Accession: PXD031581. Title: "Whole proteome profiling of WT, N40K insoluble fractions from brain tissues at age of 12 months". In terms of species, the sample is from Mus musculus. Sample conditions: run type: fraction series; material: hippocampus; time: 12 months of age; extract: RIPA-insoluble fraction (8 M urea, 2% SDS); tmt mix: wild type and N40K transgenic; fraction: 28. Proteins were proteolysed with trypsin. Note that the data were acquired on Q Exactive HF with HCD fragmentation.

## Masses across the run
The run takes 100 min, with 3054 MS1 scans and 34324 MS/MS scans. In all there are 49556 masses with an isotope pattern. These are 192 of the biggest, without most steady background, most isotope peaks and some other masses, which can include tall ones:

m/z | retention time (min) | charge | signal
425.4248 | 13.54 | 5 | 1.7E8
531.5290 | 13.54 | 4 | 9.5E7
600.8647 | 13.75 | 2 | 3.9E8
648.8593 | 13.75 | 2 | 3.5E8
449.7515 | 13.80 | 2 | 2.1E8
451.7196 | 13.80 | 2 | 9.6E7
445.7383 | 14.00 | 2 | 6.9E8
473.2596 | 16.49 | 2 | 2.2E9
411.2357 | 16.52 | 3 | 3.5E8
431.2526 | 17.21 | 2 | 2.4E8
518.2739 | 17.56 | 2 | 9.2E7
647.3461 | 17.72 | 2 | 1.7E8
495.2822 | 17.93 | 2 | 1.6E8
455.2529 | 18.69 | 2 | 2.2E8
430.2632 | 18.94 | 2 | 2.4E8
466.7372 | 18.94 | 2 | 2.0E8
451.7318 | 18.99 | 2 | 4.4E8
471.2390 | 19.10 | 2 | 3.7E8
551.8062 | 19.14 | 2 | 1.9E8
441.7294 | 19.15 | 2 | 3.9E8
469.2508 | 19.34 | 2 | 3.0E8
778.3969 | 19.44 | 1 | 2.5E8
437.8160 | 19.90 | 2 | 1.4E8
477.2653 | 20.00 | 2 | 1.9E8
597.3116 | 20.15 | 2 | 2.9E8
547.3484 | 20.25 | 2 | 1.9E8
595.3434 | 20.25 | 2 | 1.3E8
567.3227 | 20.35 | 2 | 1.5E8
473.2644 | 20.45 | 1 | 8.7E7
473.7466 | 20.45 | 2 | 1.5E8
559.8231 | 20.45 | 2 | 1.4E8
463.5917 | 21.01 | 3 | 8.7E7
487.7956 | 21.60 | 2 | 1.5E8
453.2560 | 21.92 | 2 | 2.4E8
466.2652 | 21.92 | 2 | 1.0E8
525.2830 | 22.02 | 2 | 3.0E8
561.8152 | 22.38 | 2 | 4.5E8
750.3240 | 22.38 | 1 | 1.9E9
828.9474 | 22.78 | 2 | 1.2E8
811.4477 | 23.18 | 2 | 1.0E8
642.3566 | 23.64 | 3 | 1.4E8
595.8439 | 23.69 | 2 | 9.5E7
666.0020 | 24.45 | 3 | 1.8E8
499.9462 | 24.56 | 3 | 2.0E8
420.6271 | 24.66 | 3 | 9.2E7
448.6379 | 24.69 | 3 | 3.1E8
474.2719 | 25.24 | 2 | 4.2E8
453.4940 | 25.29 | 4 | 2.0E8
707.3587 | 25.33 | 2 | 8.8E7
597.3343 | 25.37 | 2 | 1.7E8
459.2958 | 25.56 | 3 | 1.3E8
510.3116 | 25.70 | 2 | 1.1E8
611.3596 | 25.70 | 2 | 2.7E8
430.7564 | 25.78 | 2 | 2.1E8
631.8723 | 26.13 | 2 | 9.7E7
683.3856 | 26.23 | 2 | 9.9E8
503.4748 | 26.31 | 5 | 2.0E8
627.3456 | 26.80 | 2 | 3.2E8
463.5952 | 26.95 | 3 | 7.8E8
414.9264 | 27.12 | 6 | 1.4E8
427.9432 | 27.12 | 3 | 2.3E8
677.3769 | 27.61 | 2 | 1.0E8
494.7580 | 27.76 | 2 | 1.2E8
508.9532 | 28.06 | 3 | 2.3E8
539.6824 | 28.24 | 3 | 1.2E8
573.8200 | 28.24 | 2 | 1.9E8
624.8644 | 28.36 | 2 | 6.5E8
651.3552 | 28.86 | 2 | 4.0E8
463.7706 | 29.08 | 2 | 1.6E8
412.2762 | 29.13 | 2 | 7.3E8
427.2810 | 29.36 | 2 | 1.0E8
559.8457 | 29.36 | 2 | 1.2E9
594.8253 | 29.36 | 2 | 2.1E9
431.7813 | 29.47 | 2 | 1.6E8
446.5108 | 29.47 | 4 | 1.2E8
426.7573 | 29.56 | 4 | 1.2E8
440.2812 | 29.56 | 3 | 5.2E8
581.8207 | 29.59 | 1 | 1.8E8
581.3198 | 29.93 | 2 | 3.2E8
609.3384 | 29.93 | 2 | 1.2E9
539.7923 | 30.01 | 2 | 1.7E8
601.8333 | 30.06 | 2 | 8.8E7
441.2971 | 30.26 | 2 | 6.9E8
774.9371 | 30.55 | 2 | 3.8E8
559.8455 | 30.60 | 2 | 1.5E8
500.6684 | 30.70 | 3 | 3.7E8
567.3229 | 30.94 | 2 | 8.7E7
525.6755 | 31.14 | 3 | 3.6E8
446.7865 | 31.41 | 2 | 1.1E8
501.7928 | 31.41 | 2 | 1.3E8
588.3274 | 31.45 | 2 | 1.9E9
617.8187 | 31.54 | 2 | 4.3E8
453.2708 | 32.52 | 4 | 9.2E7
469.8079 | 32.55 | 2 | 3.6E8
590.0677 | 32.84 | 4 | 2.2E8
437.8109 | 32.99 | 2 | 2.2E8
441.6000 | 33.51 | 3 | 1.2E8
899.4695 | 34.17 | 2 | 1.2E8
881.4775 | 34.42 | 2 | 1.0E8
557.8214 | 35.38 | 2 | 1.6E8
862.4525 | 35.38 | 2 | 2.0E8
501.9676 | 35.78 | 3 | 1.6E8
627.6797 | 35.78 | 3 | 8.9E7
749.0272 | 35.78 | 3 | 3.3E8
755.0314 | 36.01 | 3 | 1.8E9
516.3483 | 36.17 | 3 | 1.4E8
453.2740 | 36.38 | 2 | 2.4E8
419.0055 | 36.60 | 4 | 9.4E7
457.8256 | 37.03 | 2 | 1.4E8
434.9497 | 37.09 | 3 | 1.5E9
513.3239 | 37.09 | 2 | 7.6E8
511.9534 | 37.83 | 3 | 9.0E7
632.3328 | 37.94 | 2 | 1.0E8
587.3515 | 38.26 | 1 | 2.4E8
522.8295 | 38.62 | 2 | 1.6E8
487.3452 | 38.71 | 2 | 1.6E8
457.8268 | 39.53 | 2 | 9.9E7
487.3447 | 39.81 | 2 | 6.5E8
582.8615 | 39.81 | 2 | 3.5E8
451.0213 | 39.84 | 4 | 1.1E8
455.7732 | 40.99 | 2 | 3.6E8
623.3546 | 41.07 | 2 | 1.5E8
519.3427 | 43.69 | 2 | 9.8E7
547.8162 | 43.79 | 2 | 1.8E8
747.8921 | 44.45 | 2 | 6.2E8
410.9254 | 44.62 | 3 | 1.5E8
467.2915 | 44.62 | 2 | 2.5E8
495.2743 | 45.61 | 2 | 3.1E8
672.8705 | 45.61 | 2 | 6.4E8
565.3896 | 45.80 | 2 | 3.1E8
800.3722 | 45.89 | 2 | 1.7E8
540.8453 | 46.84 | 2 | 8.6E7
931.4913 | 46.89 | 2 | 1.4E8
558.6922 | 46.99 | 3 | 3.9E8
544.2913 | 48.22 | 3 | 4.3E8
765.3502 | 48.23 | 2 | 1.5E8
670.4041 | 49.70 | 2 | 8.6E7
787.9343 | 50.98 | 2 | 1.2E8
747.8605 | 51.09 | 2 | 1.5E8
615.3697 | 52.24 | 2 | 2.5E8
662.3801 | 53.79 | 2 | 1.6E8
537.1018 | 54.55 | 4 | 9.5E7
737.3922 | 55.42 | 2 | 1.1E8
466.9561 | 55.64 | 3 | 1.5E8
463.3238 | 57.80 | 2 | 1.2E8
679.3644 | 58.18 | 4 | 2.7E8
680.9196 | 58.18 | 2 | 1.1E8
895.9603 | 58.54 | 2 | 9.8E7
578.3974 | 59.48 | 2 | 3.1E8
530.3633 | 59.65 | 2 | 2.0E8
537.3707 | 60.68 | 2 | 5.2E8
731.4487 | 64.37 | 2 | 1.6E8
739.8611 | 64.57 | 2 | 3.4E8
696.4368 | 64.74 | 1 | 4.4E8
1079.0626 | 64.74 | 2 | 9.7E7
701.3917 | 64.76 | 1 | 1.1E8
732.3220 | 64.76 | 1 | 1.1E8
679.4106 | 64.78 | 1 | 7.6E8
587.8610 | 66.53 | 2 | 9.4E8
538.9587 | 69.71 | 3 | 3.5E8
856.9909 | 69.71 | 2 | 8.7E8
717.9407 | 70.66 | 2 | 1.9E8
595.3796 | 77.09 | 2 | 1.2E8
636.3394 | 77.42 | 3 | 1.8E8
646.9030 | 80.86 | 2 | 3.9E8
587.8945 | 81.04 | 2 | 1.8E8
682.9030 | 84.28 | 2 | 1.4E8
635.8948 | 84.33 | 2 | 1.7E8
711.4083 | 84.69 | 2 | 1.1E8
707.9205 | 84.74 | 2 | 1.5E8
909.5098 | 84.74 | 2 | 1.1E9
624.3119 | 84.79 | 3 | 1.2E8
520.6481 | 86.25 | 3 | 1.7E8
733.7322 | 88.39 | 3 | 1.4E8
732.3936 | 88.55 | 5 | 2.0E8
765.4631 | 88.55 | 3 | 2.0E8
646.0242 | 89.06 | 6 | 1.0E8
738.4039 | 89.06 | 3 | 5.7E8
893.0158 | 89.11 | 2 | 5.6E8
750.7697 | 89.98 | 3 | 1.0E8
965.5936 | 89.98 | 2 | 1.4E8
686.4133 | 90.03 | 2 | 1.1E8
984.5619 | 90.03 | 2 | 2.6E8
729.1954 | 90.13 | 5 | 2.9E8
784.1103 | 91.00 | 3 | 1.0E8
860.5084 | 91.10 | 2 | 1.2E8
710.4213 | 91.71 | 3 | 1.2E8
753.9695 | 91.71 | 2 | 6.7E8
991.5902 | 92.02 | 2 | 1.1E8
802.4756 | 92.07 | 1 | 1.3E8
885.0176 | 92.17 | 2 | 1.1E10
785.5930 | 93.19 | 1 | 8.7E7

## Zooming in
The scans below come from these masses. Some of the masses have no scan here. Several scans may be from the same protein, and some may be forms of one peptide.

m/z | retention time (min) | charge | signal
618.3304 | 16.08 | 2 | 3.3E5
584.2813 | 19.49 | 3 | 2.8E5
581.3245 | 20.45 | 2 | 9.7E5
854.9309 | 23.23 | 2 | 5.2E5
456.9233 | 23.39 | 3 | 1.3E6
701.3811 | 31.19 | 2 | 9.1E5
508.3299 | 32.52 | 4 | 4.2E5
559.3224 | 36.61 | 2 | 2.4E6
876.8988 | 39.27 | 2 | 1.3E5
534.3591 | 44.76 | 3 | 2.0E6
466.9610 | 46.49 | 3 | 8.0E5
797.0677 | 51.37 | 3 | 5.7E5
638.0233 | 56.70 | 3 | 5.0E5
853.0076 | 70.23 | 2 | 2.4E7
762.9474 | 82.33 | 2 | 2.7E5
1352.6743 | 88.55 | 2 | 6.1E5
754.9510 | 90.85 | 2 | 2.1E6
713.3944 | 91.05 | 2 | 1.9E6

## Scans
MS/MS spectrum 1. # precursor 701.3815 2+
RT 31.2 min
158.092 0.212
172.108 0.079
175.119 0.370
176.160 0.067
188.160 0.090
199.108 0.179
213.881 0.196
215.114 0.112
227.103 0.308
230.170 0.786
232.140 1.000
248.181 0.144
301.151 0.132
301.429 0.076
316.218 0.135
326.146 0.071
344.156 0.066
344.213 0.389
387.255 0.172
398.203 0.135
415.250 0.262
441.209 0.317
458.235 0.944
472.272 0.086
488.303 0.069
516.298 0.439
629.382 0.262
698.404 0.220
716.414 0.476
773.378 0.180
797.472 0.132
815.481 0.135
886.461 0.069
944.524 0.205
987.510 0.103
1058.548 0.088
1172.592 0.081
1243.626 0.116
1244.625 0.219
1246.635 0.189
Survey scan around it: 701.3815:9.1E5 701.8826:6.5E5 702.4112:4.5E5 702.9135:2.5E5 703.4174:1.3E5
Best match: [TMT6plex]-QGTLSVDGEAPV (prob. 0.50); or none of these (prob. 0.50)
Explained peaks: 230.170: whole tag, 387.255: a(2), 415.250: b(2), 488.303: a(3), 516.298: b(3), 629.382: b(4), 698.404: b(5)-H2O, 716.414: b(5), 797.472: b(6)-H2O, 815.481: b(6)

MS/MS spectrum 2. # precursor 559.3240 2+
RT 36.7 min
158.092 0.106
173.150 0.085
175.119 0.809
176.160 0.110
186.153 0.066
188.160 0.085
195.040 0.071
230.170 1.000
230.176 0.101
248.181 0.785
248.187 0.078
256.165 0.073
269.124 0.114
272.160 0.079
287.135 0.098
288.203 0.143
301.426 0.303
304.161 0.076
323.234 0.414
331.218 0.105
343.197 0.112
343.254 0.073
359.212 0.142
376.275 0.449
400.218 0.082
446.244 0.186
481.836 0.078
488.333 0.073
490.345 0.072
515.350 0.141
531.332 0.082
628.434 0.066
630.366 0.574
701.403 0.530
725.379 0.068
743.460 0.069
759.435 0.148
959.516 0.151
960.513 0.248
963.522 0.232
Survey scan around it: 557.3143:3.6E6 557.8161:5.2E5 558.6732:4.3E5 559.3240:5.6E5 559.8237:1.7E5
Best match: [TMT6plex]-ESLAAIER (prob. 0.99)
Explained peaks: 158.092: y(1)-NH3, 175.119: y(1), 230.170: whole tag, 256.165: int(LAA), 272.160: int(SLA), 287.135: y(2)-NH3, 304.161: y(2), 331.218: a(1), 343.197: int(SLAA), 359.212: b(1), 400.218: y(3)-NH3, 446.244: b(2), 531.332: a(3), 630.366: b(4), 701.403: b(5), 759.435: y(7)

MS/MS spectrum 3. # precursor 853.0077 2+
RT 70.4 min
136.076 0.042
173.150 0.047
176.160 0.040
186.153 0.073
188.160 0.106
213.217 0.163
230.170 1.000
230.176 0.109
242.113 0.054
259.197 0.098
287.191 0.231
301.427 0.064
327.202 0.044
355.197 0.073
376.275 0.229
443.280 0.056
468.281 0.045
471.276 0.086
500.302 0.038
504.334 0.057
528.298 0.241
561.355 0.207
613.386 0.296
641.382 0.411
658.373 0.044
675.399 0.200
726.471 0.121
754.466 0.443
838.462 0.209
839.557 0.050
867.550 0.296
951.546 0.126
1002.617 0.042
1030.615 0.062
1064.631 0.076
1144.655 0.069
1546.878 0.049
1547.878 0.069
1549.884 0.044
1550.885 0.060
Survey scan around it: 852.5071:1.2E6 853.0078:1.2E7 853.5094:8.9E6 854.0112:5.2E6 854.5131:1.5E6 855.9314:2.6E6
Best match: [TMT6plex]-GPSGLLLYNGQK[TMT6plex] (prob. 0.99)
Explained peaks: 136.076: imm(Y), 230.170: whole tag, 242.113: int(PSG), 259.197: a(1), 287.191: b(1), 355.197: int(PSGL), 376.275: y(1), 443.280: a(3), 468.281: int(PSGLL), 471.276: b(3), 500.302: a(4), 504.334: y(2), 528.298: b(4), 561.355: y(3), 613.386: a(5), 641.382: b(5), 658.373: y(4)-NH3, 675.399: y(4), 726.471: a(6), 754.466: b(6), 838.462: y(5), 839.557: a(7), 867.550: b(7), 951.546: y(6), 1002.617: a(8), 1030.615: b(8), 1064.631: y(7), 1144.655: b(9)

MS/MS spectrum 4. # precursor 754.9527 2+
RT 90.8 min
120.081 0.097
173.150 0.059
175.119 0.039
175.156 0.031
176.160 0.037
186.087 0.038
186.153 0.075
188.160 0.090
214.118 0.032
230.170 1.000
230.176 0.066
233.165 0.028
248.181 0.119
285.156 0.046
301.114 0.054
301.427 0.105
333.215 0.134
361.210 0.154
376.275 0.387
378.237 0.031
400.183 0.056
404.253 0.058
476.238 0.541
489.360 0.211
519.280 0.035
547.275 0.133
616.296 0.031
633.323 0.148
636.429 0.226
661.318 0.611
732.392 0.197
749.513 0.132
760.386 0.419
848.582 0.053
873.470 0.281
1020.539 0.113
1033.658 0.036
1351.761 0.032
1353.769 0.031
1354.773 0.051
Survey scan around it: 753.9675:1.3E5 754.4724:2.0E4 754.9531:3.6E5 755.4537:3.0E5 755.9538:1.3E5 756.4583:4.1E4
Best match: [TMT6plex]-MDANVLFLK[TMT6plex] (prob. 0.99)
Explained peaks: 120.081: imm(F), 186.087: int(AN), 214.118: int(NV), 230.170: whole tag, 285.156: int(ANV), 301.114: int(DAN), 333.215: a(1), 361.210: b(1), 376.275: y(1), 400.183: int(DANV), 476.238: b(2), 489.360: y(2), 519.280: a(3), 547.275: b(3), 633.323: a(4), 636.429: y(3), 661.318: b(4), 732.392: a(5), 749.513: y(4), 760.386: b(5), 848.582: y(5), 873.470: b(6), 1020.539: b(7), 1033.658: y(7)

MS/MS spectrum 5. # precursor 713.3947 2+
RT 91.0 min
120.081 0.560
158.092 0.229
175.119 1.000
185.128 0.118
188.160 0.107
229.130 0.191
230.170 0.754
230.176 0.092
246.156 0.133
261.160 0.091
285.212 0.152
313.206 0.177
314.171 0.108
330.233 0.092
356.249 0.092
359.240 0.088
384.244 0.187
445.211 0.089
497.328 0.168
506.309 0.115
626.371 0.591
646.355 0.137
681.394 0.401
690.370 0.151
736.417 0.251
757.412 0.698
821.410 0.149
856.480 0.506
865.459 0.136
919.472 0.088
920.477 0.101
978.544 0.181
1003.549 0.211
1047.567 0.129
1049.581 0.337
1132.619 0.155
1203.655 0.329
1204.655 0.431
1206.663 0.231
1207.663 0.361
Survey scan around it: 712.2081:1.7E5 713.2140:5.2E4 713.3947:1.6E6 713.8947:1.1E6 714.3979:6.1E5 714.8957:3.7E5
Best match: [TMT6plex]-M[Oxidation]ALEMVFLAR (prob. 0.99)
Explained peaks: 120.081: imm(F), 158.092: y(1)-NH3, 175.119: y(1), 229.130: y(2)-NH3, 230.170: whole tag, 246.156: y(2), 314.171: int(ALE), 359.240: y(3), 384.244: b(2)-CH4SO, 445.211: int(ALEM), 497.328: b(3)-CH4SO, 506.309: y(4), 626.371: b(4)-CH4SO, 681.394: parent-CH4SO(2+), 690.370: b(4), 736.417: y(6), 757.412: b(5)-CH4SO, 821.410: b(5), 856.480: b(6)-CH4SO, 865.459: y(7), 920.477: b(6), 978.544: y(8), 1003.549: b(7)-CH4SO, 1049.581: y(9)

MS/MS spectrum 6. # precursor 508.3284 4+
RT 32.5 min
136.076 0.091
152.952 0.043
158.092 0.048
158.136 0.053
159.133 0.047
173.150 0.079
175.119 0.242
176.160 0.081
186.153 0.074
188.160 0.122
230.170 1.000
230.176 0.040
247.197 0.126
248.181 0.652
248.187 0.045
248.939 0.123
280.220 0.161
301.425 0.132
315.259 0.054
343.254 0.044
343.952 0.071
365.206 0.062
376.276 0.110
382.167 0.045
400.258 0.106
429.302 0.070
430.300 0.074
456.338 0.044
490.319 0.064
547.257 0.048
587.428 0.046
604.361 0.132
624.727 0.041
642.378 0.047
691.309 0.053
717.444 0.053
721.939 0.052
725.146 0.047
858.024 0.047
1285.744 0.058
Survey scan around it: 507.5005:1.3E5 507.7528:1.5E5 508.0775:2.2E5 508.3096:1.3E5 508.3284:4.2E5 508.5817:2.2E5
Best match: [TMT6plex]-K[TMT6plex]PDGVK[TMT6plex]INNK[TMT6plex] isolated at M+1 (prob. 0.90)
Explained peaks: 230.170: whole tag, 376.276: y(1), 400.258: b(3)(2+), 490.319: y(2), 587.428: b(1), 604.361: y(3), 717.444: y(4), 721.939: y(9)(2+)

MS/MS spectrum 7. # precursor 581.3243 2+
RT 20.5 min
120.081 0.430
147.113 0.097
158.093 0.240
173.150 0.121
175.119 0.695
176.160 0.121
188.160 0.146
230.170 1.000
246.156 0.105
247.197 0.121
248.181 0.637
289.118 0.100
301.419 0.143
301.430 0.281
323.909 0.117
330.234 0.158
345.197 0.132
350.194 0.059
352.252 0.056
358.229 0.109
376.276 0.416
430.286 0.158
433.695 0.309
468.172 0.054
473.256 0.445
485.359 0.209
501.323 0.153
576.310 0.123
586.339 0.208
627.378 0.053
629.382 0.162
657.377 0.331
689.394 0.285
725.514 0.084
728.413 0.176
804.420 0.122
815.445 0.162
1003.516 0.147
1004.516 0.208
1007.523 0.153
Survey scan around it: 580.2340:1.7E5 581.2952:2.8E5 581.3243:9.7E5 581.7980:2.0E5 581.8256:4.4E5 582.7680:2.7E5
Best match: [TMT6plex]-QDLAASTAR (prob. 0.99)
Explained peaks: 158.093: y(1)-NH3, 175.119: y(1), 230.170: whole tag, 246.156: y(2), 330.234: a(1), 345.197: y(7)(2+), 358.229: b(1), 473.256: b(2), 576.310: y(6), 586.339: b(3), 629.382: a(4), 657.377: b(4), 689.394: y(7), 728.413: b(5), 804.420: y(8), 815.445: b(6)

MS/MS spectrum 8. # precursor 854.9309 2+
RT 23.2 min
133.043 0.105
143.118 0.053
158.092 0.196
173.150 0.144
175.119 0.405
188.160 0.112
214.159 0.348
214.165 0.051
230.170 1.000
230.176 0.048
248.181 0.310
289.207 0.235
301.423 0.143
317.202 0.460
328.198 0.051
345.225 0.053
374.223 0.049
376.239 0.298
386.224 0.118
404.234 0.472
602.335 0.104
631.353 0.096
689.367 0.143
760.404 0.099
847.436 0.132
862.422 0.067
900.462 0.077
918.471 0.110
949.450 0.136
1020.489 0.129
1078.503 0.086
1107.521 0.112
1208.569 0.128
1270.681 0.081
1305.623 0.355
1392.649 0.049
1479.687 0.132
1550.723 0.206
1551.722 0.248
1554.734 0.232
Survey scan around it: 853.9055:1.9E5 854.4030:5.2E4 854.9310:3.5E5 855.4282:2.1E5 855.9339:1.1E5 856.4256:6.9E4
Best match: [TMT6plex]-SSPTSASAC[Carbamidomethyl]GTQGLR (prob. 0.99)
Explained peaks: 133.043: imm(C(cam)), 158.092: y(1)-NH3, 175.119: y(1), 230.170: whole tag, 289.207: a(1), 317.202: b(1), 328.198: y(3)-NH3, 345.225: y(3), 376.239: a(2), 386.224: b(2)-H2O, 404.234: b(2), 602.335: b(4), 631.353: y(6), 689.367: b(5), 760.404: b(6), 847.436: b(7), 862.422: y(8), 900.462: b(8)-H2O, 918.471: b(8), 949.450: y(9), 1020.489: y(10), 1078.503: b(9), 1107.521: y(11), 1208.569: y(12), 1305.623: y(13), 1392.649: y(14)

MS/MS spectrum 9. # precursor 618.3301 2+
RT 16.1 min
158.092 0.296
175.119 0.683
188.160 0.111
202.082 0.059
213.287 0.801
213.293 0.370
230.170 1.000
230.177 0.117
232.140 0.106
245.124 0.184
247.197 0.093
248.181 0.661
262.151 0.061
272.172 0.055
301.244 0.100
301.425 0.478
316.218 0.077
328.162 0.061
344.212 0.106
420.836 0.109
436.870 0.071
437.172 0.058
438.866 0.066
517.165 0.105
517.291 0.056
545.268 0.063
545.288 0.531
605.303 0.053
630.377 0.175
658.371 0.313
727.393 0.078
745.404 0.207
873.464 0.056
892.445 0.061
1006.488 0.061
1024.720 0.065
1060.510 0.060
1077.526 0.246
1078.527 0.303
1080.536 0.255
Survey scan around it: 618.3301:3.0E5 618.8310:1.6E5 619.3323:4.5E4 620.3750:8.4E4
Best match: [TMT6plex]-NSNLSQTSR (prob. 0.99)
Explained peaks: 158.092: y(1)-NH3, 175.119: y(1), 230.170: whole tag, 245.124: y(2)-NH3, 262.151: y(2), 316.218: a(1), 344.212: b(1), 517.291: a(3), 545.288: b(3), 630.377: a(4), 658.371: b(4), 727.393: b(5)-H2O, 745.404: b(5), 873.464: b(6), 892.445: y(8)

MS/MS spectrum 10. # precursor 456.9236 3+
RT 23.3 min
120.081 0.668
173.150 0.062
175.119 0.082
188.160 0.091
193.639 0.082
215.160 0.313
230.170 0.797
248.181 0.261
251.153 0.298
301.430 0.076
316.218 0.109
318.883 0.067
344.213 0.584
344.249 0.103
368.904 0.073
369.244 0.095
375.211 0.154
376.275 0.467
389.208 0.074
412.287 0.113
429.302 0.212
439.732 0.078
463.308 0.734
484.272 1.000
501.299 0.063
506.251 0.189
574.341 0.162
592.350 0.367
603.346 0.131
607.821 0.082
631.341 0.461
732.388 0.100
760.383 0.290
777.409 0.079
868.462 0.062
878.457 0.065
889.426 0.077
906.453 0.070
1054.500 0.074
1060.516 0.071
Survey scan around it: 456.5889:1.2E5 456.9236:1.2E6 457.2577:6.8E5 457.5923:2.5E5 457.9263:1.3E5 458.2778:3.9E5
Best match: [TMT6plex]-RDFEESK[TMT6plex] (prob. 0.99)
Explained peaks: 120.081: imm(F), 193.639: b(1)(2+), 230.170: whole tag, 251.153: b(2)(2+), 376.275: y(1), 389.208: b(4)(2+), 463.308: y(2), 484.272: b(2)-NH3, 501.299: b(2), 574.341: y(3)-H2O, 592.350: y(3), 631.341: b(3)-NH3, 760.383: b(4)-NH3, 777.409: b(4), 868.462: y(5), 878.457: a(5), 889.426: b(5)-NH3, 906.453: b(5)

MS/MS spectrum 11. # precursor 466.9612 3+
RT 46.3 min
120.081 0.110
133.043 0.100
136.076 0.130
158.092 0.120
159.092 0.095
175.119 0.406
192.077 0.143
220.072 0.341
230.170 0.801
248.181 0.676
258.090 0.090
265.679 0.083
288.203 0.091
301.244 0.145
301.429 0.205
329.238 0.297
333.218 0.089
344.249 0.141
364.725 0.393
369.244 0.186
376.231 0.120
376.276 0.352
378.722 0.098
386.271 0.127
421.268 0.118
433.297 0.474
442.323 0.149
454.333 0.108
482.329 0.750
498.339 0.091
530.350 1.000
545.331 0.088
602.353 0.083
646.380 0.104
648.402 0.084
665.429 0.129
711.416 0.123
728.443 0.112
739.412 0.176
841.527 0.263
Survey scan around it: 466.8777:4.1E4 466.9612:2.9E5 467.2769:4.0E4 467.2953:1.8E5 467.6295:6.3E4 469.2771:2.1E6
Best match: [TMT6plex]-RIPC[Carbamidomethyl]IPGK[TMT6plex] (prob. 0.99)
Explained peaks: 133.043: imm(C(cam)), 230.170: whole tag, 265.679: y(3)(2+), 376.276: y(1), 378.722: b(4)(2+), 386.271: b(1), 433.297: y(2), 482.329: b(2)-NH3, 530.350: y(3), 739.412: b(4)-NH3

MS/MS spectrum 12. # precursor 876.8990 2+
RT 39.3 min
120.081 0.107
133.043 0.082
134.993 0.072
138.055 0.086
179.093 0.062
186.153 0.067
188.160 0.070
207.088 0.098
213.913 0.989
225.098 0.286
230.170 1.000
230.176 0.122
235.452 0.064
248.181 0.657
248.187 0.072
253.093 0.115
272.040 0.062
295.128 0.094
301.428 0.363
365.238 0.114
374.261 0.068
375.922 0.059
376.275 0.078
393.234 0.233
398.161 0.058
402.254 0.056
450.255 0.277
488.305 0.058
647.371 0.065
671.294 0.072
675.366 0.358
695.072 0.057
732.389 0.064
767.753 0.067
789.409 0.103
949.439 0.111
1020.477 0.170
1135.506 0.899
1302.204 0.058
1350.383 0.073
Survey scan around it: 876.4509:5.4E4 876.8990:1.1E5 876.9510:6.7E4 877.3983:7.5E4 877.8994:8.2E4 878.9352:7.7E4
Best match: [TMT6plex]-YGPQGGC[Carbamidomethyl]ADHSVFE (prob. 0.99)
Explained peaks: 120.081: imm(F), 133.043: imm(C(cam)), 230.170: whole tag, 295.128: y(2), 365.238: a(1), 393.234: b(1), 450.255: b(2), 647.371: a(4), 671.294: b(11)-H2O(2+), 675.366: b(4), 732.389: b(5), 789.409: b(6), 949.439: b(7), 1020.477: b(8), 1135.506: b(9)

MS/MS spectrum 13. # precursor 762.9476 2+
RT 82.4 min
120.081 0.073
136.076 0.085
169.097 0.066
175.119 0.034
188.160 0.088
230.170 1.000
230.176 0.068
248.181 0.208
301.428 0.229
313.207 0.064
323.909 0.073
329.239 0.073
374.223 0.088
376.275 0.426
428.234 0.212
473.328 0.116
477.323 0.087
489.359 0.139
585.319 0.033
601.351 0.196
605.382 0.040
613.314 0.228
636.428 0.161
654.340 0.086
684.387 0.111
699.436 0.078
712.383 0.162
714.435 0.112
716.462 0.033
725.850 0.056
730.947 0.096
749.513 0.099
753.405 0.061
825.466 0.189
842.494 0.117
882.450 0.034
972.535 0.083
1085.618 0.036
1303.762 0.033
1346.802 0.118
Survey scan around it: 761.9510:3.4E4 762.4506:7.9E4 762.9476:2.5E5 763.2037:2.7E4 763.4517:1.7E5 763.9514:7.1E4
Compared with scan 4, the neutral mass is about 15.99 Da heavier. The peaks in common include scan 4's y(1), y(2), y(3) and y(4).
Best match: [TMT6plex]-M[Oxidation]DANVLFLK[TMT6plex] (prob. 0.99)
Explained peaks: 120.081: imm(F), 230.170: whole tag, 376.275: y(1), 428.234: b(2)-CH4SO, 489.359: y(2), 613.314: b(4)-CH4SO, 636.428: y(3), 712.383: b(5)-CH4SO, 730.947: parent-CH4SO(2+), 749.513: y(4), 825.466: b(6)-CH4SO, 972.535: b(7)-CH4SO, 1085.618: b(8)-CH4SO
Another precursor seems to contribute: [TMT6plex]-VSQGLQVPAVSLYPSRK[TMT6plex], charge 3, m/z 763.13; its peaks: 601.351: b(4), 714.435: b(5), 716.462: y(4), 842.494: b(6), 1346.802: y(10)

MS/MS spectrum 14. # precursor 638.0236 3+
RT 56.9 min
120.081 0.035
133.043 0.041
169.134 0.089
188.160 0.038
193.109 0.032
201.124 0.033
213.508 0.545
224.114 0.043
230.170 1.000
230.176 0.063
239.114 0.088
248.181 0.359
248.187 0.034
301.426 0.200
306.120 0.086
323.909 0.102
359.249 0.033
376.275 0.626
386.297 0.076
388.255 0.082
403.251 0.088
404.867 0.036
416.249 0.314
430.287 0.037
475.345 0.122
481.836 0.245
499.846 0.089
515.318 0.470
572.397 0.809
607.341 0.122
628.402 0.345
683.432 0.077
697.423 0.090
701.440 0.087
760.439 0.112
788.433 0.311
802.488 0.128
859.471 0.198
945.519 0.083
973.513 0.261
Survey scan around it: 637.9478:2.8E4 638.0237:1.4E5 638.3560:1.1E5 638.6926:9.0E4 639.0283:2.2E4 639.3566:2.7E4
Best match: [TMT6plex]-WVLC[Carbamidomethyl]ANHTEPVK[TMT6plex] (prob. 0.99)
Explained peaks: 133.043: imm(C(cam)), 230.170: whole tag, 239.114: int(HT), 359.249: y(1)-NH3, 376.275: y(1), 388.255: a(1), 416.249: b(1), 475.345: y(2), 515.318: b(2), 572.397: y(3), 628.402: b(3), 683.432: y(4)-H2O, 701.440: y(4), 760.439: a(4), 788.433: b(4), 802.488: y(5), 859.471: b(5), 945.519: a(6), 973.513: b(6)

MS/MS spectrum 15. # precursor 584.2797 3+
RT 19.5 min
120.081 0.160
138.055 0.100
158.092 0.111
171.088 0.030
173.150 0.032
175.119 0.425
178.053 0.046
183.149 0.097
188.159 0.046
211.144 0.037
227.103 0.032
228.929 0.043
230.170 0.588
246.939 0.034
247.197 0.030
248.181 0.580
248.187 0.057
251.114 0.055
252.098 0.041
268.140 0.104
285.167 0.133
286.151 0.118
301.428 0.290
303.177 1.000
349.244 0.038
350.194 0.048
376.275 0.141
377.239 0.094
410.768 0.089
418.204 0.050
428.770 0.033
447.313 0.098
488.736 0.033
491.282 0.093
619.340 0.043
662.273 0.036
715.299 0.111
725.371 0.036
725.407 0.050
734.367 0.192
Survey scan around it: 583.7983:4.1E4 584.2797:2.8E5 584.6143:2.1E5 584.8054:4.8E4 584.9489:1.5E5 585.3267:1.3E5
Best match: [TMT6plex]-FNQDAQREDDQR (prob. 0.99)
Explained peaks: 120.081: imm(F), 158.092: y(1)-NH3, 175.119: y(1), 230.170: whole tag, 285.167: y(2)-H2O, 286.151: y(2)-NH3, 303.177: y(2), 349.244: a(1), 377.239: b(1), 418.204: y(3), 491.282: b(2), 619.340: b(3), 662.273: y(5), 734.367: b(4)

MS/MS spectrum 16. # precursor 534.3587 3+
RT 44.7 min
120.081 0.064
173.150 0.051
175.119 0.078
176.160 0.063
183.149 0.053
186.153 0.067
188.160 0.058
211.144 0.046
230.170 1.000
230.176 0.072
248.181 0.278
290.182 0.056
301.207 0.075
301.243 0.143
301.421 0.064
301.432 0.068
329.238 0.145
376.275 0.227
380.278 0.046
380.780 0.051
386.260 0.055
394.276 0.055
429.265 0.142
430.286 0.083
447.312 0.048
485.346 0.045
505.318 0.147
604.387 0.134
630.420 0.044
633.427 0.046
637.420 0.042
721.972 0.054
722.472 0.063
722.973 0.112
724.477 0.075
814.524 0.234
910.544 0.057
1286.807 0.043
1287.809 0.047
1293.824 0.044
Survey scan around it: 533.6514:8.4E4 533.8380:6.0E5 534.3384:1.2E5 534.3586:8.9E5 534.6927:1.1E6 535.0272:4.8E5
Best match: [TMT6plex]-VTK[TMT6plex]PIVEK[TMT6plex] (prob. 0.99)
Explained peaks: 230.170: whole tag, 301.243: a(1), 329.238: b(1), 376.275: y(1), 394.276: b(3)(2+), 430.286: b(2), 505.318: y(2), 604.387: y(3), 814.524: y(5)

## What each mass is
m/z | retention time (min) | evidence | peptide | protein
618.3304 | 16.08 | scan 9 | [TMT6plex]-NSNLSQTSR | Scn1a
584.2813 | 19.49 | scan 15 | [TMT6plex]-FNQDAQREDDQR | Sanbr
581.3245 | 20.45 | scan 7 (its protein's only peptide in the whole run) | [TMT6plex]-QDLAASTAR | Elp4 (rests on one peptide)
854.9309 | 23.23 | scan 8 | [TMT6plex]-SSPTSASAC[Carbamidomethyl]GTQGLR | Nav3
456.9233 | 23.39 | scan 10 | [TMT6plex]-RDFEESK[TMT6plex] | Nebl
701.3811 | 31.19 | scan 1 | [TMT6plex]-QGTLSVDGEAPV (only a guess) | Agrn, if the peptide is right
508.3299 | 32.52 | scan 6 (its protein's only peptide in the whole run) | [TMT6plex]-K[TMT6plex]PDGVK[TMT6plex]INNK[TMT6plex] isolated at M+1 | Camk2d (rests on one peptide)
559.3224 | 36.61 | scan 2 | [TMT6plex]-ESLAAIER | Scn1a
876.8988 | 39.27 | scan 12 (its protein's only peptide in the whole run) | [TMT6plex]-YGPQGGC[Carbamidomethyl]ADHSVFE | Adam10 (rests on one peptide)
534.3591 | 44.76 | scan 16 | [TMT6plex]-VTK[TMT6plex]PIVEK[TMT6plex] | Scn1a
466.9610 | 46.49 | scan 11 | [TMT6plex]-RIPC[Carbamidomethyl]IPGK[TMT6plex] | Sanbr
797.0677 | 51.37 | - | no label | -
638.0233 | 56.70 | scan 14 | [TMT6plex]-WVLC[Carbamidomethyl]ANHTEPVK[TMT6plex] | Nav3
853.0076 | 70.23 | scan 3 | [TMT6plex]-GPSGLLLYNGQK[TMT6plex] | Agrn
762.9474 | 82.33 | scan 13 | [TMT6plex]-M[Oxidation]DANVLFLK[TMT6plex] | Sult4a1
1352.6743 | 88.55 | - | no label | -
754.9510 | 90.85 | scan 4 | [TMT6plex]-MDANVLFLK[TMT6plex] | Sult4a1
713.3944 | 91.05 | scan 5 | [TMT6plex]-M[Oxidation]ALEMVFLAR | Agrn

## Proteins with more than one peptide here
- Scans 2, 9 and 16: 3 peptides of Sodium channel protein type 1 subunit alpha (Scn1a, A2APX8). These scans cover residues 20-27, 619-627 and 1989-1996 of its 2009 residues.
- Scans 3 and 5: 2 peptides of Agrin (Agrn, A2ASQ1). These scans cover residues 1544-1565 of its 1950 residues. Scan 1 may belong here too.
- Scans 8 and 14: 2 peptides of Neuron navigator 3 (Nav3, Q80TN7). These scans cover residues 1223-1237 and 2148-2159 of its 2359 residues.
- Scans 11 and 15: 2 peptides of SANT and BTB domain regulator of class switch recombination (Sanbr, Q68FF0). These scans cover residues 341-348 and 638-649 of its 718 residues.